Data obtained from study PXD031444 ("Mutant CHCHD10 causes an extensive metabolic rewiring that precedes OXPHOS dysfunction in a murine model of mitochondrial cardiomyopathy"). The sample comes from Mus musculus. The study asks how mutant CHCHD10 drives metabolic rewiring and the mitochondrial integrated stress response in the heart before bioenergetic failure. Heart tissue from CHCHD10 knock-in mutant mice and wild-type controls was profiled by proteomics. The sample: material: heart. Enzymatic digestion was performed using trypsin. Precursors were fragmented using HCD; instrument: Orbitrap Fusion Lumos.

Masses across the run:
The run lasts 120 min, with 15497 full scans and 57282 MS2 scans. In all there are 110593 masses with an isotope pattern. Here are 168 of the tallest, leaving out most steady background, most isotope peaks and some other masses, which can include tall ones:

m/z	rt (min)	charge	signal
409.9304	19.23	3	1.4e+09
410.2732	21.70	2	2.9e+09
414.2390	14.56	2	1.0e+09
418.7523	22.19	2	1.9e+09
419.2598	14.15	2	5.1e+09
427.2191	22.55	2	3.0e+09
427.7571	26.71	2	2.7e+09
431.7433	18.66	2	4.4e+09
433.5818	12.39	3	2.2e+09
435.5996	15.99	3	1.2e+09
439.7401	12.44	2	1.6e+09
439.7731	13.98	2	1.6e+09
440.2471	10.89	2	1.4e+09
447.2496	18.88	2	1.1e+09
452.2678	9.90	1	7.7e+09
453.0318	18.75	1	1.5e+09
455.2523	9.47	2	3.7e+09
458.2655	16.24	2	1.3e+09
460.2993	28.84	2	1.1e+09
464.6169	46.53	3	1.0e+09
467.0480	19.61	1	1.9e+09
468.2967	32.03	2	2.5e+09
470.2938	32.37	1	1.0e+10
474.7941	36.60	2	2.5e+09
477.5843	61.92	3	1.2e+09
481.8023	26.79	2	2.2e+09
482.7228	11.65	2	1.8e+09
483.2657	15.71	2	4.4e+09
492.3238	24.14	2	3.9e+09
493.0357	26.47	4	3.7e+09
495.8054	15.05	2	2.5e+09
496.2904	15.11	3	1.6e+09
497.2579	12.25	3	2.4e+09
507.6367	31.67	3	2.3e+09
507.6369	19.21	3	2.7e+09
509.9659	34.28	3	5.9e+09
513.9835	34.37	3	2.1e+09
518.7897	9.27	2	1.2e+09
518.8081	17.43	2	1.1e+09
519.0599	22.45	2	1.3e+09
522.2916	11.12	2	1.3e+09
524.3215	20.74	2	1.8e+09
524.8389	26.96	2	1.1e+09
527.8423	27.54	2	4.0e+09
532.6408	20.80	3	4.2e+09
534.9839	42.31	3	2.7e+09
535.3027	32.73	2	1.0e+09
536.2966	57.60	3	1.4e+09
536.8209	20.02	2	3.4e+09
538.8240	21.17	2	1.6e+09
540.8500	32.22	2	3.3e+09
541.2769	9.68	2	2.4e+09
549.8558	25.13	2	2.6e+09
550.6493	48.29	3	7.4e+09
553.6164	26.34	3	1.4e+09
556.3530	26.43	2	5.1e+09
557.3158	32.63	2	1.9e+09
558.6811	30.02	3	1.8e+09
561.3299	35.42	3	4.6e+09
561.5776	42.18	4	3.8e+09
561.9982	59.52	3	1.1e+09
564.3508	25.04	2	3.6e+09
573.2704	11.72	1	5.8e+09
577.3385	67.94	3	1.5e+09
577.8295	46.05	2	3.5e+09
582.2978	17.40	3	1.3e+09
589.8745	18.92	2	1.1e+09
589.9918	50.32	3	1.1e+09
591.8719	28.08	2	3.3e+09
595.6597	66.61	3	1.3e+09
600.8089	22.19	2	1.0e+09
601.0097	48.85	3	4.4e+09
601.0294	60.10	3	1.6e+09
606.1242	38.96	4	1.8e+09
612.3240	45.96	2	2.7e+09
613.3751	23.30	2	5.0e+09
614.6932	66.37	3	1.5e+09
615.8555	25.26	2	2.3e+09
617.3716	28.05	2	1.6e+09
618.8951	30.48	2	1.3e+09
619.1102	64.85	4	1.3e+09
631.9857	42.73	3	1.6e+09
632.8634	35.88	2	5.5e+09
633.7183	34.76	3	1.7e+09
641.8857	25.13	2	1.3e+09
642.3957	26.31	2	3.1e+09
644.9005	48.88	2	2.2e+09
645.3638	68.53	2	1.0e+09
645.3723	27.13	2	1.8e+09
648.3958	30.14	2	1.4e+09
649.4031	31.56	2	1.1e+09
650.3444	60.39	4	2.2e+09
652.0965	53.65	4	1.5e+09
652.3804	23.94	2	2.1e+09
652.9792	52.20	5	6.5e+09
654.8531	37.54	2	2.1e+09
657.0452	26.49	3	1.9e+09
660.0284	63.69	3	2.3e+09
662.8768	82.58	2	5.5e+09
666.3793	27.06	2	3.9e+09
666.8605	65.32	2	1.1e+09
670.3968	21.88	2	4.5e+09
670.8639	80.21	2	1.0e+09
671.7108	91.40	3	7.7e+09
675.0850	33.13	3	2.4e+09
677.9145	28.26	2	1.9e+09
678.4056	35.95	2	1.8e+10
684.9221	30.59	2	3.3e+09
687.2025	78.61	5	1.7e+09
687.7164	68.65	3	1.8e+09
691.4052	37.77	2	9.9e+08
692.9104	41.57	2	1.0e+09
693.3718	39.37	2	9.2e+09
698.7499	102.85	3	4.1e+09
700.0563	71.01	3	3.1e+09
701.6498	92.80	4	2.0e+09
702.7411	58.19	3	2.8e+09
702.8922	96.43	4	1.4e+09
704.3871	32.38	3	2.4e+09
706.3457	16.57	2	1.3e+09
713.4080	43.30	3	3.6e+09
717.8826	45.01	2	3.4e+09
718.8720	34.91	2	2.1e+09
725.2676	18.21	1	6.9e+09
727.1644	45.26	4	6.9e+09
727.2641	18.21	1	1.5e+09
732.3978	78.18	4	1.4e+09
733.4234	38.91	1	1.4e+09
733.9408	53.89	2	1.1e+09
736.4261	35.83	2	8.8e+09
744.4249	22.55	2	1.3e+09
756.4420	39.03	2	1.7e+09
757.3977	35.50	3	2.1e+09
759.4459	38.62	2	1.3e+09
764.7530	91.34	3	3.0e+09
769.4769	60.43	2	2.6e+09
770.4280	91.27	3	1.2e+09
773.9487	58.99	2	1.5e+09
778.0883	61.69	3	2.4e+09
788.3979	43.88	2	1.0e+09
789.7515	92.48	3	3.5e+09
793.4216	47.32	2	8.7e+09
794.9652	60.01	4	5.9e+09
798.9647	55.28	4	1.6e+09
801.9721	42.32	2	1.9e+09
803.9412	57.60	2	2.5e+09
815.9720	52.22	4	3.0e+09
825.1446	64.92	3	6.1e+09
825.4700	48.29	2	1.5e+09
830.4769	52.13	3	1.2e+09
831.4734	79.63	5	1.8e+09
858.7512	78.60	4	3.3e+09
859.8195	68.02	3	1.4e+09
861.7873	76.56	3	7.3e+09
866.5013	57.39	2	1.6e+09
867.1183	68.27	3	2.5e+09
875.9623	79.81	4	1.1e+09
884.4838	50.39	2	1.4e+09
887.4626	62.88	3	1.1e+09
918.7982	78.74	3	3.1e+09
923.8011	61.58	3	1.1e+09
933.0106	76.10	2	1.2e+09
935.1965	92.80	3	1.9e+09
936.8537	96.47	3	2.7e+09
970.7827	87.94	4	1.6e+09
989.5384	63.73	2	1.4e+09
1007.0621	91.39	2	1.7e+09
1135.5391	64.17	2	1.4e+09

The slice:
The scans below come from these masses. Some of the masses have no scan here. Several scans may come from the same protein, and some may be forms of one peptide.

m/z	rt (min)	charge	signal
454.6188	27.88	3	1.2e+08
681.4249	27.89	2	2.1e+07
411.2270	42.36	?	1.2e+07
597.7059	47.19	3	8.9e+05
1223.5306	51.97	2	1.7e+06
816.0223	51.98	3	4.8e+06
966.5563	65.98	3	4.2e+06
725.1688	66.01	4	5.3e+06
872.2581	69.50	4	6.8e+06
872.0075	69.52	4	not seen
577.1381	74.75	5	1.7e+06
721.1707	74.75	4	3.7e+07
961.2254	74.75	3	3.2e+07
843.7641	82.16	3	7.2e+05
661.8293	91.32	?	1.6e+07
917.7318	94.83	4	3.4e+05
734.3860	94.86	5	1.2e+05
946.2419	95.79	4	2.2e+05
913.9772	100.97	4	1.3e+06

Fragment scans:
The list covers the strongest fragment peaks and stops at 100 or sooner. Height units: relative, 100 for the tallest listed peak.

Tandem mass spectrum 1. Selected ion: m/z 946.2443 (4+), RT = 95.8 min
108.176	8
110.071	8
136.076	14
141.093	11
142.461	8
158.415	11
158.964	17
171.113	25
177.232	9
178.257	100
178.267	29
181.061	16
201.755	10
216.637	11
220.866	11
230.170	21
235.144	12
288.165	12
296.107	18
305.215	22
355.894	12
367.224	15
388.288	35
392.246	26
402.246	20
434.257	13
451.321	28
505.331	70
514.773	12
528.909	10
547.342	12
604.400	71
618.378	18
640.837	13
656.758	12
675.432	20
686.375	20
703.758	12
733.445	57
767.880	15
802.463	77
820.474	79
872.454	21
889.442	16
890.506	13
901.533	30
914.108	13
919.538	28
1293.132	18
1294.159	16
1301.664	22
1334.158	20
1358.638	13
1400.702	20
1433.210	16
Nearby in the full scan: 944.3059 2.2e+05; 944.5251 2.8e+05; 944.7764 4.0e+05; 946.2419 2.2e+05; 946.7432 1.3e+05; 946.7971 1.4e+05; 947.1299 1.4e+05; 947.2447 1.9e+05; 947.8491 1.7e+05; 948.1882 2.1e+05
Proposed peptide: (tmtpro)-SLVESVPTPSM(ox)NK(tmtpro)ESNVEEEVWHFLRN
P(correct): 0.90
Source protein: Inorganic pyrophosphatase 2, mitochondrial (Ppa2, Q91VM9)
Identified fragments: b_5 = 820.474, b_5-H2O = 802.463, b_3 = 604.400, b_2 = 505.331, b_4 = 733.445, b_6-H2O = 901.533, b_6 = 919.538, b_1 = 392.246, tag ion = 305.215, y_6 = 872.454, y_5 = 686.375, y_3 = 402.246, immonium H = 110.071

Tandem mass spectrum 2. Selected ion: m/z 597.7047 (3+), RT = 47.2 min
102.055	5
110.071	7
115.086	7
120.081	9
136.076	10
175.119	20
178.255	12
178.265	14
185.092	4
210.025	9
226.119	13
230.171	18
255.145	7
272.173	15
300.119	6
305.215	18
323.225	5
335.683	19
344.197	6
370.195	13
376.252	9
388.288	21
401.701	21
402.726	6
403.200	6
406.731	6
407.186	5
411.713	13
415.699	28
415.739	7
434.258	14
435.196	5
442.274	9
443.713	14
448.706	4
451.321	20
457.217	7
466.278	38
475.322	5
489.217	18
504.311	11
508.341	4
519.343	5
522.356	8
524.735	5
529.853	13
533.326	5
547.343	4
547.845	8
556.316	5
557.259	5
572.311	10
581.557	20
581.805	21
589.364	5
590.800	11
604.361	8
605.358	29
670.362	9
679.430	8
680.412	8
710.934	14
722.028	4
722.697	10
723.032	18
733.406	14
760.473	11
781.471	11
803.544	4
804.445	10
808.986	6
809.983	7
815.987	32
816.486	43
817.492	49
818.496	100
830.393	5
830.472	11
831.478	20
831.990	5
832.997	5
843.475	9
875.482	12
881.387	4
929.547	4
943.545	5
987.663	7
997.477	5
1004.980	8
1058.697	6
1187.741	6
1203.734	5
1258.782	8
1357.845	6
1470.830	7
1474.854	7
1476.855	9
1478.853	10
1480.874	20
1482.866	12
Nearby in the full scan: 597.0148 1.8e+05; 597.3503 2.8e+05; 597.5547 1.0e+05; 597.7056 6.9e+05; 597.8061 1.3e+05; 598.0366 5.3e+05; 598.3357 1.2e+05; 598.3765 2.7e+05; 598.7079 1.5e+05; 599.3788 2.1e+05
Proposed peptide: (tmtpro)-EVAEAAIK(tmtpro)VPR
P(correct): 0.99
Source protein: tRNA N6-adenosine threonylcarbamoyltransferase, mitochondrial (Osgepl1, Q6PEB4)
Identified fragments: y_1 = 175.119, tag ion = 305.215, y_2 = 272.173, b_4 = 733.406, b_1 = 434.258, b_8 2+ = 710.934, y_7 2+ = 529.853, b_6 = 875.482, b_9 2+ = 760.473, b_5 = 804.445, y_10 2+ = 679.430, b_3 = 604.361, y_9 = 1258.782, y_6 = 987.663, y_2-NH3 = 255.145, b_10 2+ = 808.986, y_7 = 1058.697, y_10 = 1357.845, y_8 = 1187.741, immonium E = 102.055, b_2 = 533.326, y_4 = 803.544

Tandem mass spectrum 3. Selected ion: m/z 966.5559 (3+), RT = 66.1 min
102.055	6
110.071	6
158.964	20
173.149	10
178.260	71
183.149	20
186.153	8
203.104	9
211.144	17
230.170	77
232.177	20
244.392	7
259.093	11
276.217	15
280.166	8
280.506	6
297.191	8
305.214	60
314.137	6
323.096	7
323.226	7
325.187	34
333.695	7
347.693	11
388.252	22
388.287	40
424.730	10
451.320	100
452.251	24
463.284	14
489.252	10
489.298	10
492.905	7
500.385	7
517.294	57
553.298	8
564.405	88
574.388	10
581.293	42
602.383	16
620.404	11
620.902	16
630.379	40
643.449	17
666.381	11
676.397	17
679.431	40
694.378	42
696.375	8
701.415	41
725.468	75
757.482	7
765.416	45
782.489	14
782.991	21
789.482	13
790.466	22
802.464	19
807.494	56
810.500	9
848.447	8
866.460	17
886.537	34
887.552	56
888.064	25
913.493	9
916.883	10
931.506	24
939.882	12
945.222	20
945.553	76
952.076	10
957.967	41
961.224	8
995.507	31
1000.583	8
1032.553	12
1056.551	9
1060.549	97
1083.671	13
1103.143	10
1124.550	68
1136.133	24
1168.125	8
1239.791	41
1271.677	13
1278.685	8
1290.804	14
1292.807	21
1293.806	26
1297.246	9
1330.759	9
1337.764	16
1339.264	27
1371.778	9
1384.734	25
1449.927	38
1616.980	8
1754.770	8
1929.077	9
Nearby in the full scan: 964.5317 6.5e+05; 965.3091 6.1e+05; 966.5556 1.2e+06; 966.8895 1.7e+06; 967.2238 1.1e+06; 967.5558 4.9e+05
Proposed peptide: (tmtpro)-M(ox)EIATEEPLNPIK(tmtpro)QDIK(tmtpro)
P(correct): 0.99
Source protein: Inorganic pyrophosphatase 2, mitochondrial (Ppa2, Q91VM9)
Identified fragments: y_1 = 451.320, b_7-CH4SO = 1060.549, y_2 = 564.405, y_7 2+ = 725.468, b_7 = 1124.550, tag ion = 305.214, b_2-CH4SO = 517.294, y_10 2+ = 887.552, y_4 = 807.494, b_4 = 765.416, b_3 = 694.378, b_2 = 581.293, b_4-CH4SO = 701.415, y_5 = 1239.791, b_3-CH4SO = 630.379, y_3 = 679.431, y_7 = 1449.927, PLN internal = 325.187, PIK(tmtpro)QD internal = 886.537, b_6 = 995.507, b_10-CH4SO = 1384.734, b_1 = 452.251, b_6-CH4SO = 931.506, y_4-NH3 = 790.466, y_8 2+ 13C = 782.991, precursor-CH4SO 3+ = 945.222, b_5-CH4SO = 802.464, b_5 = 866.460, K(tmtpro)QD internal = 676.397, PIK(tmtpro) internal = 643.449, y_5 2+ 13C = 620.902, y_8 2+ = 782.489, y_4-H2O = 789.482, y_5 2+ = 620.404, a_3 = 666.381, y_11 2+ = 952.076, a_2 = 553.298, b_5-H2O = 848.447, immonium E = 102.055

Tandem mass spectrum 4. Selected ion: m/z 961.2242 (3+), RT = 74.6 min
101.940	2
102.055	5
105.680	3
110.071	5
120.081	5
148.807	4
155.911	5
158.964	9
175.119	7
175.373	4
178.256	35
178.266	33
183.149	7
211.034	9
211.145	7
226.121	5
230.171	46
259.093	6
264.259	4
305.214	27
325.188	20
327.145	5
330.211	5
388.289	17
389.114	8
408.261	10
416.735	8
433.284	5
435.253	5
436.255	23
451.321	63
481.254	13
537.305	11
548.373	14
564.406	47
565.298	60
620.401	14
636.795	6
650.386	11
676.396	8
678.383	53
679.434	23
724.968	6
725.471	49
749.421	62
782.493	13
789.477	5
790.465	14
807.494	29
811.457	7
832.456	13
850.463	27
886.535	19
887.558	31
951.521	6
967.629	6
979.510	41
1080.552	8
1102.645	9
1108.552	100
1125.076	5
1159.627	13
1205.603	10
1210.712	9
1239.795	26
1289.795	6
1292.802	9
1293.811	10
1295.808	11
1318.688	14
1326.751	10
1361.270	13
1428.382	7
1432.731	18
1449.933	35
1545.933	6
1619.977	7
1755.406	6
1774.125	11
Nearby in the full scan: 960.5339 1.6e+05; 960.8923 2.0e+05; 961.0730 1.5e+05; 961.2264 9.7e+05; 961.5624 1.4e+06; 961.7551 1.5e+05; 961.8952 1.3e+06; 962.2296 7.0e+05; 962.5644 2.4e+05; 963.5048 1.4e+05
Relative to scan 3, this peptide measures about 16.00 Da lighter. The peaks in common include scan 3's y_3, y_4, y_5, y_5 2+, y_7, y_7 2+, y_8 2+ and y_10 2+. Shifted by that mass: scan 3's b_1 to 436.255, b_2 to 565.298, b_3 to 678.383, b_4 to 749.421, b_5 to 850.463.
Proposed peptide: (tmtpro)-MEIATEEPLNPIK(tmtpro)QDIK(tmtpro)
P(correct): 0.99
Source protein: Inorganic pyrophosphatase 2, mitochondrial (Ppa2, Q91VM9)
Identified fragments: b_7 = 1108.552, y_1 = 451.321, b_4 = 749.421, b_2 = 565.298, b_3 = 678.383, y_7 2+ = 725.471, y_2 = 564.406, b_6 = 979.510, y_7 = 1449.933, y_10 2+ = 887.558, y_4 = 807.494, b_5 = 850.463, tag ion = 305.214, y_5 = 1239.795, b_1 = 436.255, y_3 = 679.434, PLN internal = 325.188, PIK(tmtpro)QD internal = 886.535, b_10 = 1432.731, y_4-NH3 = 790.465, y_5 2+ = 620.401, b_9 = 1318.688, b_15 2+ = 1159.627, y_8 2+ = 782.493, b_5-H2O = 832.456, a_3 = 650.386, a_2 = 537.305, y_10 = 1774.125, b_8 = 1205.603, a_1 = 408.261, y_14 2+ = 1102.645, K(tmtpro)QD internal = 676.396, a_7 = 1080.552, PL internal = 211.145, PL-CO internal = 183.149, PLNPIK(tmtpro) internal = 967.629, EE internal = 259.093, a_6 = 951.521, y_4-H2O = 789.477, immonium E = 102.055

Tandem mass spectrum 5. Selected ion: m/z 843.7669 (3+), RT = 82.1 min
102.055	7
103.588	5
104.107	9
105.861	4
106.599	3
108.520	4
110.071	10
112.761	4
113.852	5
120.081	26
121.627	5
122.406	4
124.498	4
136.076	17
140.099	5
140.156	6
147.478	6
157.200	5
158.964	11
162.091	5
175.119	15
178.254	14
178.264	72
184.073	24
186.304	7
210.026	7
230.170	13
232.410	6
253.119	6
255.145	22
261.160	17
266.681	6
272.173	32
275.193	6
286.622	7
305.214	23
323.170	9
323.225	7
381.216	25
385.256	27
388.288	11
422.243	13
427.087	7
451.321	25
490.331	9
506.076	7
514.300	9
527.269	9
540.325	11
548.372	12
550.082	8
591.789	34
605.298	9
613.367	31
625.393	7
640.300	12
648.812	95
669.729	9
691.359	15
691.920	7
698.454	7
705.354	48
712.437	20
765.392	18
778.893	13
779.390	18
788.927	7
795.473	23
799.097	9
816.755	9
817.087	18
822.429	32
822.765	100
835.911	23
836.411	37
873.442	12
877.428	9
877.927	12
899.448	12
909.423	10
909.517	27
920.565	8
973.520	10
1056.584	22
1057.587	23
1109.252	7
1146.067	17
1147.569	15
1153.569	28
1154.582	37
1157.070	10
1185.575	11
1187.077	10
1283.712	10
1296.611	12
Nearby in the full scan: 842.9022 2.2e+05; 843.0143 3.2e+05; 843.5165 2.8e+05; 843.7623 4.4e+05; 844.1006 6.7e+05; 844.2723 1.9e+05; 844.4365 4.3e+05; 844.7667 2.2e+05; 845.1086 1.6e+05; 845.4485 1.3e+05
Proposed peptide: (tmtpro)-ARNDEYENLFNM(ox)VVEIPR
P(correct): 0.99
Source protein: Inorganic pyrophosphatase 2, mitochondrial (Ppa2, Q91VM9)
Identified fragments: b_8 2+ = 648.812, b_9 2+ = 705.354, b_11 2+ 13C = 836.411, b_7 2+ = 591.789, precursor-CH4SO 3+ = 822.429, y_2 = 272.173, y_5 = 613.367, y_8-CH4SO = 909.517, y_3 = 385.256, immonium F = 120.081, b_4 2+ = 381.216, tag ion = 305.214, y_7-CH4SO = 795.473, b_11 2+ = 835.911, y_9-CH4SO 13C = 1057.587, y_9-CH4SO = 1056.584, y_2-NH3 = 255.145, y_6 = 712.437, b_10 2+ 13C = 779.390, immonium Y = 136.076, y_1 = 175.119, b_10 2+ = 778.893, b_8-NH3 2+ = 640.300, b_5-NH3 = 873.442, b_8 = 1296.611, b_12 2+ = 909.423, y_8 = 973.520, y_11-CH4SO = 1283.712, b_6 2+ = 527.269, y_4 = 514.300, immonium E = 102.055, b_2 2+ = 266.681

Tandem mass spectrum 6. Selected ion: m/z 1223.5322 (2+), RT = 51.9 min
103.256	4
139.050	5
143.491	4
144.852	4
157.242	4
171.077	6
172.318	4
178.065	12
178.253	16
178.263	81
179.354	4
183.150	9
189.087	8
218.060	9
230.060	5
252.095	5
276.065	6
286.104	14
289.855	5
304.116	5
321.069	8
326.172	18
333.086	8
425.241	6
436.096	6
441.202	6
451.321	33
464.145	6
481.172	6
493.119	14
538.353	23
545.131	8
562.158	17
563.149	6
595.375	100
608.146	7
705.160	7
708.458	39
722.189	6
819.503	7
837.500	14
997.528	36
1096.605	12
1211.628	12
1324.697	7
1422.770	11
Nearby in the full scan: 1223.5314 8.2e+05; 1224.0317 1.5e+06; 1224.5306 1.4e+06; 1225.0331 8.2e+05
Proposed peptide: STDC(cam)C(cam)GDNDPIDVC(cam)EIGSK(tmtpro)
P(correct): 0.99
Source protein: Inorganic pyrophosphatase 2, mitochondrial (Ppa2, Q91VM9)
Identified fragments: y_3 = 595.375, y_4 = 708.458, y_6 = 997.528, y_1 = 451.321, y_2 = 538.353, DPI internal = 326.172, DC(cam)C(cam)G internal = 493.119, y_5 = 837.500, b_3-H2O = 286.104, y_7 = 1096.605, y_8 = 1211.628, C(cam)G internal = 218.060, b_2 = 189.087, C(cam)C(cam) internal = 321.069, C(cam)GD internal = 333.086, b_4 = 464.145, DC(cam)C(cam) internal = 436.096, b_2-H2O = 171.077, PIDV internal = 425.241, DC(cam) internal = 276.065, DPID internal = 441.202, b_3 = 304.116

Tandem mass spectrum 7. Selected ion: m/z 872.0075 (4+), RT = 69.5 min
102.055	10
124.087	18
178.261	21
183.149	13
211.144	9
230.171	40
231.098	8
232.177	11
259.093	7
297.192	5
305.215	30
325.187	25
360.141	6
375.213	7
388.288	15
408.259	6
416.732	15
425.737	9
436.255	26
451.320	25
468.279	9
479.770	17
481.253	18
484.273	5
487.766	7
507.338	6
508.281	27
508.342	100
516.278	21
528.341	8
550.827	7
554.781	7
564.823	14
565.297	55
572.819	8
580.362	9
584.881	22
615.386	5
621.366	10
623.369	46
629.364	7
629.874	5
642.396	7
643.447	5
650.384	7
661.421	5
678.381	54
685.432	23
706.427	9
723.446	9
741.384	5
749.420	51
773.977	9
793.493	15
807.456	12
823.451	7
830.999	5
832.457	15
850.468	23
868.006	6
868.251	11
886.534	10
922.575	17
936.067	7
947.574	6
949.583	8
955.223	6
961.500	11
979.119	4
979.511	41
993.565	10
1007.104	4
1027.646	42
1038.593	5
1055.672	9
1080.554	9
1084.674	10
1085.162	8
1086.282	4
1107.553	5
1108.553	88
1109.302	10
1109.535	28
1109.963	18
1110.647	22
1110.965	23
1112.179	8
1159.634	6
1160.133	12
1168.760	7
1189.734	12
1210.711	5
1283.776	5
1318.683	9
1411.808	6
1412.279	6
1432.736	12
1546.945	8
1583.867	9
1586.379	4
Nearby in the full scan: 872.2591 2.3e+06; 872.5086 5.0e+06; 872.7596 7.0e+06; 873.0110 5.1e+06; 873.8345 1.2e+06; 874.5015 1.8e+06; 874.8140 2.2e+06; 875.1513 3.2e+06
Compared with scan 4, this peptide measures about 603.35 Da heavier. The peaks in common include that scan's b_4, b_5, b_6, b_7, b_9, b_10, b_15 2+ and y_1.
Proposed peptide: (tmtpro)-MEIATEEPLNPIK(tmtpro)QDIK(tmtpro)NGK(tmtpro)
P(correct): 0.90
Source protein: Inorganic pyrophosphatase 2, mitochondrial (Ppa2, Q91VM9)
Identified fragments: y_2 = 508.342, b_7 = 1108.553, b_2 = 565.297, b_3 = 678.381, b_4 = 749.420, b_6 = 979.511, tag ion = 305.215, b_1 = 436.255, PLN internal = 325.187, y_1 = 451.320, b_5 = 850.468, b_5-H2O = 832.457, b_10 = 1432.736, b_15 2+ 13C = 1160.133, b_6-H2O = 961.500, immonium E = 102.055, PIK(tmtpro)QD internal = 886.534, a_7 = 1080.554, b_9 = 1318.683, a_3 = 650.384, a_1 = 408.259, b_15 2+ = 1159.634, b_17 3+ = 955.223, TEE internal = 360.141, DIK(tmtpro) internal = 661.421, PIK(tmtpro) internal = 643.447

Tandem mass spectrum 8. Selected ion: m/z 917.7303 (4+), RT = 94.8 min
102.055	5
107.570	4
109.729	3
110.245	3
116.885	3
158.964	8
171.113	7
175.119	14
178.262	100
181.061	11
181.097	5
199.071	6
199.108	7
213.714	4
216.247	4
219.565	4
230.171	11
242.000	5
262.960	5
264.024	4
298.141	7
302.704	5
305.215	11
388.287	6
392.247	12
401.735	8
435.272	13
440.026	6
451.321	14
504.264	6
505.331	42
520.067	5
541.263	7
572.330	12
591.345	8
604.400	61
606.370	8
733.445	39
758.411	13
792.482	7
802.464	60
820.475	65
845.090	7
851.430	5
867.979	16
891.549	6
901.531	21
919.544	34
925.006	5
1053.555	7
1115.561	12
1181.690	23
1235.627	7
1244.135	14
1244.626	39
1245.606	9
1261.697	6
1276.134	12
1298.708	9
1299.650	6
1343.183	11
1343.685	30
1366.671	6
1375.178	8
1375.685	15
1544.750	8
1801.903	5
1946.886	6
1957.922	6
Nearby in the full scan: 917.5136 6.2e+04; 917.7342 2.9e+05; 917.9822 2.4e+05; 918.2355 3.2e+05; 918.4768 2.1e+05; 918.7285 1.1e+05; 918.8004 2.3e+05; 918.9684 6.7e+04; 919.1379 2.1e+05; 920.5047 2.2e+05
Compared with scan 1, this peptide measures about 114.06 Da lighter. Recurring here: that scan's b_1, b_2, b_3, b_4, b_5 and b_6. Moved by the same mass: scan 1's y_5 to 572.330 (y_4 here), y_6 to 758.411 (y_5 here).
Proposed peptide: (tmtpro)-SLVESVPTPSM(ox)NK(tmtpro)ESNVEEEVWHFLR
P(correct): 0.99
Source protein: Inorganic pyrophosphatase 2, mitochondrial (Ppa2, Q91VM9)
Identified fragments: b_5 = 820.475, b_3 = 604.400, b_5-H2O = 802.464, b_2 = 505.331, b_4 = 733.445, y_18-CH4SO 2+ 13C = 1244.626, b_6 = 919.544, y_10 = 1343.685, b_6-H2O = 901.531, y_20 2+ 13C = 1375.685, y_18-CH4SO 2+ = 1244.135, y_1 = 175.119, y_3 = 435.272, y_5 = 758.411, y_18 2+ = 1276.134, y_8 = 1115.561, b_1 = 392.247, y_4 = 572.330, tag ion = 305.215, y_20-CH4SO 2+ = 1343.183, y_12 = 1544.750, y_20 2+ = 1375.178, PT-CO internal = 171.113, PT internal = 199.108, y_14 2+ = 1053.555, a_5 = 792.482, y_20-NH3 2+ = 1366.671, a_6 = 891.549, PT-H2O internal = 181.097, immonium E = 102.055

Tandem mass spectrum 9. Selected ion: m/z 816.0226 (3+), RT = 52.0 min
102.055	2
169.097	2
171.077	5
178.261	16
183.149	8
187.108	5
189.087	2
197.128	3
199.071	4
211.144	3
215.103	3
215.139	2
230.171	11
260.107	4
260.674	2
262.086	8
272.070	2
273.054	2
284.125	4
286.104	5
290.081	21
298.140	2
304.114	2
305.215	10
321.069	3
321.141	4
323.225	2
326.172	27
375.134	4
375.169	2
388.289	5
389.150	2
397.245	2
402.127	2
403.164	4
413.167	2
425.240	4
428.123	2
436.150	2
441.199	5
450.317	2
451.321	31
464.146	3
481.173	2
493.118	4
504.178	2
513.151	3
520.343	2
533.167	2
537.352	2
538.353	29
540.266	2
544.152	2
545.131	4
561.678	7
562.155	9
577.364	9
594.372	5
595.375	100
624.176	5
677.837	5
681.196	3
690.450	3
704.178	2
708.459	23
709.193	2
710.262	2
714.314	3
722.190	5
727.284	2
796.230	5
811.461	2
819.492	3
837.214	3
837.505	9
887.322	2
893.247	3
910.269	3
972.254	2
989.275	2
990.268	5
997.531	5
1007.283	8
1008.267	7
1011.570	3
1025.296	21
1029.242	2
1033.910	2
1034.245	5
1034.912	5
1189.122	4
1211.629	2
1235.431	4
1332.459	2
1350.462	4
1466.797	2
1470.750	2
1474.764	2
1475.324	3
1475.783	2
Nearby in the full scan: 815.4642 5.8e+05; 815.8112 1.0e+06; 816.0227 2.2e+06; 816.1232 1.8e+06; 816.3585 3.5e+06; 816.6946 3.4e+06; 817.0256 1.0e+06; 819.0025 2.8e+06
The same neutral mass as scan 6, at another charge and at about the same time. Shared peaks include that scan's b_4, y_1, y_2, y_3, y_4, y_5, y_6 and y_8.
Proposed peptide: STDC(cam)C(cam)GDNDPIDVC(cam)EIGSK(tmtpro)
P(correct): 0.99
Source protein: Inorganic pyrophosphatase 2, mitochondrial (Ppa2, Q91VM9)
Identified fragments: y_3 = 595.375, y_1 = 451.321, y_2 = 538.353, DPI internal = 326.172, y_4 = 708.459, b_9 = 1025.296, C(cam)E internal = 290.081, tag ion = 305.215, y_3-H2O = 577.364, y_5 = 837.505, C(cam)E-CO internal = 262.086, PI-CO internal = 183.149, b_9-H2O = 1007.283, b_9-NH3 = 1008.267, y_6 = 997.531, DPID internal = 441.199, DV-CO internal = 187.108, b_7 = 796.230, b_2-H2O = 171.077, b_3-H2O = 286.104, b_5 = 624.176, C(cam)EI internal = 403.164, PIDV internal = 425.240, VC(cam) internal = 260.107, b_11 = 1235.431, b_12 = 1350.462, DVC(cam) internal = 375.134, DC(cam)C(cam)G internal = 493.118, y_5-H2O = 819.492, C(cam)C(cam) internal = 321.069, PI internal = 211.144, PIDVC(cam)E internal = 714.314, b_8 = 910.269, b_4 = 464.146, y_4-H2O = 690.450, DV internal = 215.103, b_6 = 681.196, b_8-NH3 = 893.247, VC(cam)E internal = 389.150, a_4 = 436.150, DVC(cam)E internal = 504.178, y_8 = 1211.629, b_2 = 189.087, y_2-H2O 2+ = 260.674, b_3 = 304.114, y_2-H2O = 520.343, C(cam)E-H2O internal = 272.070, b_12-H2O = 1332.459, immonium E = 102.055, GDND internal = 402.127

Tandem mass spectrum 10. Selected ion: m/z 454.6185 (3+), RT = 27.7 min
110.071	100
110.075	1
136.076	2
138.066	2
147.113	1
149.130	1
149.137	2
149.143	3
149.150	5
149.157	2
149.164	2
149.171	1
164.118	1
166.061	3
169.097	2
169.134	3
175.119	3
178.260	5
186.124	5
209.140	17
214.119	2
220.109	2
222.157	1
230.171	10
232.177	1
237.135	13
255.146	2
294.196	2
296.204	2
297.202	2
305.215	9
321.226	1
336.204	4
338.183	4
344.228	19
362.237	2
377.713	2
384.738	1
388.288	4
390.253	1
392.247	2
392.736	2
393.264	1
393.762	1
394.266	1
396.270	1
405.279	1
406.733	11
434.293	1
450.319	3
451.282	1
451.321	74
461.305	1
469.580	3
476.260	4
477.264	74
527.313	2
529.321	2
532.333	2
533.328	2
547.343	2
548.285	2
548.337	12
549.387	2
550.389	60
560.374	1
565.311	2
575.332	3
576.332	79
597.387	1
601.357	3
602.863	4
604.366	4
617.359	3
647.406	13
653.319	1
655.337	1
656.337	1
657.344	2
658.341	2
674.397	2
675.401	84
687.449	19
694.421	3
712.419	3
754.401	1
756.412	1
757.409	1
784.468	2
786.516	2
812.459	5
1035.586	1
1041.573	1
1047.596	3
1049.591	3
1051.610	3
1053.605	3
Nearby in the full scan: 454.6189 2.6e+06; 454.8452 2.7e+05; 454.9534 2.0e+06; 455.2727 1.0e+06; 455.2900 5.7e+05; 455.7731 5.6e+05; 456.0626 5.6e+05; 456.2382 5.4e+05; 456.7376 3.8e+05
Proposed peptide: (tmtpro)-GDVVHVK(tmtpro)
P(correct): 0.99
Source protein: Inorganic pyrophosphatase 2, mitochondrial (Ppa2, Q91VM9)
Identified fragments: immonium H = 110.071, b_4 = 675.401, b_3 = 576.332, b_2 = 477.264, y_1 = 451.321, y_2 = 550.389, y_3 2+ = 344.228, y_3 = 687.449, VH-CO internal = 209.140, VH internal = 237.135, a_4 = 647.406, a_3 = 548.337, b_5 2+ = 406.733, tag ion = 305.215, b_5 = 812.459, VVH internal = 336.204, a_5 = 784.468, y_4 = 786.516, b_1 = 362.237, y_4 2+ = 393.762, y_1-NH3 = 434.293

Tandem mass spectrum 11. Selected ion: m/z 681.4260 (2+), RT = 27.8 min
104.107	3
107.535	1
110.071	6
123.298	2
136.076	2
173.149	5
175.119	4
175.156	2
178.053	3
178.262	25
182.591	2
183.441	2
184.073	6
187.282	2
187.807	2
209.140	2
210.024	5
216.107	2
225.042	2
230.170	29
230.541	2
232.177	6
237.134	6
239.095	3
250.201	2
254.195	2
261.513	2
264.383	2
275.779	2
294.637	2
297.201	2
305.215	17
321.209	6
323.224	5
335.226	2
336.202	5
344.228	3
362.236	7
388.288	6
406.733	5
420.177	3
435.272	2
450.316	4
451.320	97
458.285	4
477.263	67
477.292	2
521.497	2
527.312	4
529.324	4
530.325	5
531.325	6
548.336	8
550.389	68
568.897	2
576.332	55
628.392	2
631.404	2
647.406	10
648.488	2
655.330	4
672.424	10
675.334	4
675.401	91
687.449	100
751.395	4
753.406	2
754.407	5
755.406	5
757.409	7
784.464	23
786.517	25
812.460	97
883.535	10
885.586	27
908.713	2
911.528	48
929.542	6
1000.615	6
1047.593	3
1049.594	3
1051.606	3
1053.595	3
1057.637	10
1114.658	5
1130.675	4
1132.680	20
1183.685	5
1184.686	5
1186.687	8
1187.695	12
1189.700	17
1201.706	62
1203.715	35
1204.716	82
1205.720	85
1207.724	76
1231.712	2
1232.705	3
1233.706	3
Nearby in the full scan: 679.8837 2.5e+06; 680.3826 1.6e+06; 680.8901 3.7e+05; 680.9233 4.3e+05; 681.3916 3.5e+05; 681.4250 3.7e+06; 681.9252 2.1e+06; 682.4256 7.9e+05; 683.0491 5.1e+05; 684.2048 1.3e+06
Same neutral mass as scan 10, at another charge and at about the same time. Shared peaks include scan 10's b_3, b_4, b_5, b_5 2+, y_1, y_2, y_3 and y_4.
Proposed peptide: (tmtpro)-GDVVHVK(tmtpro)
P(correct): 0.99
Source protein: Inorganic pyrophosphatase 2, mitochondrial (Ppa2, Q91VM9)
Identified fragments: y_3 = 687.449, b_5 = 812.460, y_1 = 451.320, b_4 = 675.401, y_2 = 550.389, b_2 = 477.263, b_3 = 576.332, b_6 = 911.528, y_5 = 885.586, y_4 = 786.517, a_5 = 784.464, tag ion = 305.215, a_4 = 647.406, a_6 = 883.535, precursor-H2O 2+ = 672.424, a_3 = 548.336, b_1 = 362.236, VH internal = 237.134, immonium H = 110.071, y_6 = 1000.615, VVH internal = 336.202, b_5 2+ = 406.733, VVHV internal = 435.272, VH-CO internal = 209.140

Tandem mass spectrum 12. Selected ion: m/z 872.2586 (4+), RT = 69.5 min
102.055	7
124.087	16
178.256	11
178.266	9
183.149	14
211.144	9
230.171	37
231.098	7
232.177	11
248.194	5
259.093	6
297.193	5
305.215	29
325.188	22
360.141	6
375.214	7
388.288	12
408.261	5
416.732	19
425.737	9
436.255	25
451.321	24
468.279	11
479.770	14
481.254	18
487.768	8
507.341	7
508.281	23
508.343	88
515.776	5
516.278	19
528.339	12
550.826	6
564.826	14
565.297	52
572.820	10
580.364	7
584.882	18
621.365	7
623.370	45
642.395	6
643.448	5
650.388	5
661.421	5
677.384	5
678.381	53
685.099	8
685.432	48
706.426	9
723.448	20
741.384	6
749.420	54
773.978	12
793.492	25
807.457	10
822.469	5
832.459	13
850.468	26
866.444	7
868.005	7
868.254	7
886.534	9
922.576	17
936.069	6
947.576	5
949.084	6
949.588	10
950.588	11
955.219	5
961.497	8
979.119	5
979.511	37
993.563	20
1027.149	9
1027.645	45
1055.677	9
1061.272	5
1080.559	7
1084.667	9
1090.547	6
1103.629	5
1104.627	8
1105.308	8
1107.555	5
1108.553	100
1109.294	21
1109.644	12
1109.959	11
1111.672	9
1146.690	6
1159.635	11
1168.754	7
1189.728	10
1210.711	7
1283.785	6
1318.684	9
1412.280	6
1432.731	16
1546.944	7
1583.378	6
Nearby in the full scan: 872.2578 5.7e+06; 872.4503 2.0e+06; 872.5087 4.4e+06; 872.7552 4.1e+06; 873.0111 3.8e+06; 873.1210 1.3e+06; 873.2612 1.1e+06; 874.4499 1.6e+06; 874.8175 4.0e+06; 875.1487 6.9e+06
Relative to scan 7, the neutral mass is about 1.00 Da heavier. The peaks in common include that scan's b_6, b_7, b_9, b_10, b_15 2+, b_17 3+, y_1 and y_2.
Proposed peptide: (tmtpro)-MEIATEEPLNPIK(tmtpro)QDIK(tmtpro)N(deam)GK(tmtpro)
P(correct): 0.99
Source protein: Inorganic pyrophosphatase 2, mitochondrial (Ppa2, Q91VM9)
Identified fragments: b_7 = 1108.553, y_2 = 508.343, b_4 = 749.420, b_3 = 678.381, b_2 = 565.297, y_10 3+ = 685.432, y_10 2+ = 1027.645, y_3 = 623.370, b_6 = 979.511, tag ion = 305.215, b_5 = 850.468, b_1 = 436.255, y_13 3+ = 793.492, y_1 = 451.321, PLN internal = 325.188, b_18 3+ = 993.563, y_11 3+ = 723.448, y_5 2+ = 584.882, y_8 2+ = 922.576, b_10 = 1432.731, PL-CO internal = 183.149, b_5-H2O = 832.459, y_4 2+ = 528.339, b_15 2+ = 1159.635, y_13 2+ = 1189.728, PIK(tmtpro)QD internal = 886.534, b_9 = 1318.684, y_7 2+ = 706.426, y_11 2+ = 1084.667, y_4 = 1055.677, PL internal = 211.144, b_6-H2O = 961.497, precursor-NH3 4+ = 868.005, immonium E = 102.055, y_5 = 1168.754, TE internal = 231.098, a_7 = 1080.559, precursor-NH3 4+ 13C = 868.254, TEE internal = 360.141, EE internal = 259.093, y_6 = 1283.785, b_7-H2O = 1090.547, y_6 2+ = 642.395, a_3 = 650.388, PIK(tmtpro) internal = 643.448, y_9 2+ = 979.119, a_5 = 822.469, DIK(tmtpro) internal = 661.421, a_1 = 408.261, b_17 3+ = 955.219

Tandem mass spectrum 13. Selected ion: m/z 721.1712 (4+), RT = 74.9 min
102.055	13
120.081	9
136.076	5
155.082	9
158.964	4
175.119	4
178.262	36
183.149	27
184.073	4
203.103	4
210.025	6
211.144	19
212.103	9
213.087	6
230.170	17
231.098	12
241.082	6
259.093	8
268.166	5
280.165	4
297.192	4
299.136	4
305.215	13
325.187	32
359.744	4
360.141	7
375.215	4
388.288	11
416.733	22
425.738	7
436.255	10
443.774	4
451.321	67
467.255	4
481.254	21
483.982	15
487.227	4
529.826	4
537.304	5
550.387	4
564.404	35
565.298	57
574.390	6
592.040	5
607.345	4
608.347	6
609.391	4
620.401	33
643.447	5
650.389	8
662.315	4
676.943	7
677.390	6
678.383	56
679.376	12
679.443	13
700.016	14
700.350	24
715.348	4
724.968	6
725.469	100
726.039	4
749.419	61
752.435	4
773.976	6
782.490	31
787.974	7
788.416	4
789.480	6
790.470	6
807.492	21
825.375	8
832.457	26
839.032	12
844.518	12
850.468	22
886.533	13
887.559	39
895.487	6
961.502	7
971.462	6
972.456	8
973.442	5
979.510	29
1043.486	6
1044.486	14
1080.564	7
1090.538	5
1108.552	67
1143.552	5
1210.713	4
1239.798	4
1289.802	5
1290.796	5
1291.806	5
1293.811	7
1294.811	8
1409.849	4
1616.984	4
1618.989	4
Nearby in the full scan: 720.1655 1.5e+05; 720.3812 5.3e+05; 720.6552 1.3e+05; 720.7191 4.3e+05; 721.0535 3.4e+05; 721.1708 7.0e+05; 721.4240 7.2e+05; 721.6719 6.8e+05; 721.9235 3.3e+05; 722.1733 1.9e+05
The same neutral mass as scan 4, in a different charge state and at about the same time. Recurring here: scan 4's y_1, y_2, y_4, y_5, y_5 2+, y_7 2+, y_8 2+ and y_10 2+.
Proposed peptide: (tmtpro)-MEIATEEPLNPIK(tmtpro)QDIK(tmtpro)
P(correct): 0.99
Source protein: Inorganic pyrophosphatase 2, mitochondrial (Ppa2, Q91VM9)
Identified fragments: y_7 2+ = 725.469, y_1 = 451.321, b_7 = 1108.552, b_4 = 749.419, b_2 = 565.298, b_3 = 678.383, y_10 2+ = 887.559, y_2 = 564.404, y_5 2+ = 620.401, PLN internal = 325.187, y_8 2+ = 782.490, b_6 = 979.510, PL-CO internal = 183.149, b_5-H2O = 832.457, b_5 = 850.468, y_4 = 807.492, PL internal = 211.144, y_7 3+ = 483.982, tag ion = 305.215, immonium E = 102.055, PIK(tmtpro)QD internal = 886.533, TE internal = 231.098, y_9 2+ = 839.032, b_1 = 436.255, NP internal = 212.103, EE internal = 259.093, a_3 = 650.389, b_6-H2O = 961.502, y_6 2+ = 676.943, TEE internal = 360.141, a_7 = 1080.564, y_8-NH3 2+ = 773.976, y_4-NH3 = 790.470, EE-H2O internal = 241.082, y_4-H2O = 789.480, TE-H2O internal = 213.087, PIK(tmtpro) internal = 643.447, a_2 = 537.304, y_10 3+ = 592.040, b_7-H2O = 1090.538, y_5 = 1239.798, TE-CO internal = 203.103

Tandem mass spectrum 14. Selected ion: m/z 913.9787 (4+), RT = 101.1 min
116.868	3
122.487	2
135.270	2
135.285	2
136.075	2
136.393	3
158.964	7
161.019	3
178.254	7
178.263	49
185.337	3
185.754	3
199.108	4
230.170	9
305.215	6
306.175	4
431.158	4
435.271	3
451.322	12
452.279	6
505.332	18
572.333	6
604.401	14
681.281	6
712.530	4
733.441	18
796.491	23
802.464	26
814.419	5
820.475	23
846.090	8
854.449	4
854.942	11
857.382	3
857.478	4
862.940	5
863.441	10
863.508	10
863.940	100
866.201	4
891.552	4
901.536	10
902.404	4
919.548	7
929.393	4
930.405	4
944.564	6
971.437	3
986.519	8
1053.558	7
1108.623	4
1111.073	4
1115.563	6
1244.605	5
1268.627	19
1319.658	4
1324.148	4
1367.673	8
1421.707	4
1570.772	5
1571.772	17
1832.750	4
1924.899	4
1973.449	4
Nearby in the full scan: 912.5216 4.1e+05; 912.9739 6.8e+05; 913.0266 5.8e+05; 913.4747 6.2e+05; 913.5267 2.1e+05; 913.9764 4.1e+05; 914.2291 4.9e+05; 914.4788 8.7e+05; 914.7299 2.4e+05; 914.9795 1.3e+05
Compared with scan 8, the neutral mass is about 15.01 Da lighter. The peaks in common include that scan's b_3, b_4, b_5, b_6, y_3, y_4, y_8 and y_14 2+. Shifted by that mass, divided by the ion's charge: scan 8's y_18 2+ to 1268.627, y_20 2+ to 1367.673.
Proposed peptide: (tmtpro)-SLVESVPTPSMN(deam)K(tmtpro)ESNVEEEVWHFLR
P(correct): 0.90
Other contenders: (tmtpro)-SLVESVPTPSMNK(tmtpro)ESN(deam)VEEEVWHFLR (prob. 0.05)
Source protein: Inorganic pyrophosphatase 2, mitochondrial (Ppa2, Q91VM9)
Identified fragments, taking the likeliest candidate: b_5-H2O = 802.464, b_5 = 820.475, y_18 2+ = 1268.627, b_2 = 505.332, b_4 = 733.441, b_3 = 604.401, b_6-H2O = 901.536, y_18 3+ = 846.090, y_20 2+ = 1367.673, y_7 = 986.519, b_6 = 919.548, y_14 2+ = 1053.558, tag ion = 305.215, y_8 = 1115.563, y_4 = 572.333, y_9 = 1244.605, y_6 = 857.478, y_15 2+ = 1111.073, a_6 = 891.552, PSMN(deam) internal = 431.158, y_3 = 435.271

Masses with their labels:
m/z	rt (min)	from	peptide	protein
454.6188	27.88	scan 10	(tmtpro)-GDVVHVK(tmtpro)	Ppa2
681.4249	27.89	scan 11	(tmtpro)-GDVVHVK(tmtpro)	Ppa2
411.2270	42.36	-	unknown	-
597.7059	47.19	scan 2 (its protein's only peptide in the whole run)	(tmtpro)-EVAEAAIK(tmtpro)VPR	Osgepl1 (rests on one peptide)
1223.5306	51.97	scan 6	STDC(cam)C(cam)GDNDPIDVC(cam)EIGSK(tmtpro)	Ppa2
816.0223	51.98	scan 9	STDC(cam)C(cam)GDNDPIDVC(cam)EIGSK(tmtpro)	Ppa2
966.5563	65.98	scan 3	(tmtpro)-M(ox)EIATEEPLNPIK(tmtpro)QDIK(tmtpro)	Ppa2
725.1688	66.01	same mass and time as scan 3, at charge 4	(tmtpro)-M(ox)EIATEEPLNPIK(tmtpro)QDIK(tmtpro)	Ppa2
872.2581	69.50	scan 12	(tmtpro)-MEIATEEPLNPIK(tmtpro)QDIK(tmtpro)N(deam)GK(tmtpro)	Ppa2
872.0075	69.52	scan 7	(tmtpro)-MEIATEEPLNPIK(tmtpro)QDIK(tmtpro)NGK(tmtpro)	Ppa2
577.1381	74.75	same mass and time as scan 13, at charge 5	(tmtpro)-MEIATEEPLNPIK(tmtpro)QDIK(tmtpro)	Ppa2
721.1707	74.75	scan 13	(tmtpro)-MEIATEEPLNPIK(tmtpro)QDIK(tmtpro)	Ppa2
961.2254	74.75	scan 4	(tmtpro)-MEIATEEPLNPIK(tmtpro)QDIK(tmtpro)	Ppa2
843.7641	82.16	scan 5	(tmtpro)-ARNDEYENLFNM(ox)VVEIPR	Ppa2
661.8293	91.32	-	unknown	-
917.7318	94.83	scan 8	(tmtpro)-SLVESVPTPSM(ox)NK(tmtpro)ESNVEEEVWHFLR	Ppa2
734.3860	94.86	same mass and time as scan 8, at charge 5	(tmtpro)-SLVESVPTPSM(ox)NK(tmtpro)ESNVEEEVWHFLR	Ppa2
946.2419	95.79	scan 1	(tmtpro)-SLVESVPTPSM(ox)NK(tmtpro)ESNVEEEVWHFLRN	Ppa2
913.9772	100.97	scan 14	(tmtpro)-SLVESVPTPSMN(deam)K(tmtpro)ESNVEEEVWHFLR (site uncertain)	Ppa2

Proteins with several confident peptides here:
- Scans 1, 3, 4, 5, 6, 7, 8, 9, 10, 11, 12, 13 and 14: 7 peptides of Inorganic pyrophosphatase 2, mitochondrial (Ppa2, Q91VM9). These scans cover residues 78-95, 101-120, 153-171, 176-182 and 304-330 of its 330 residues.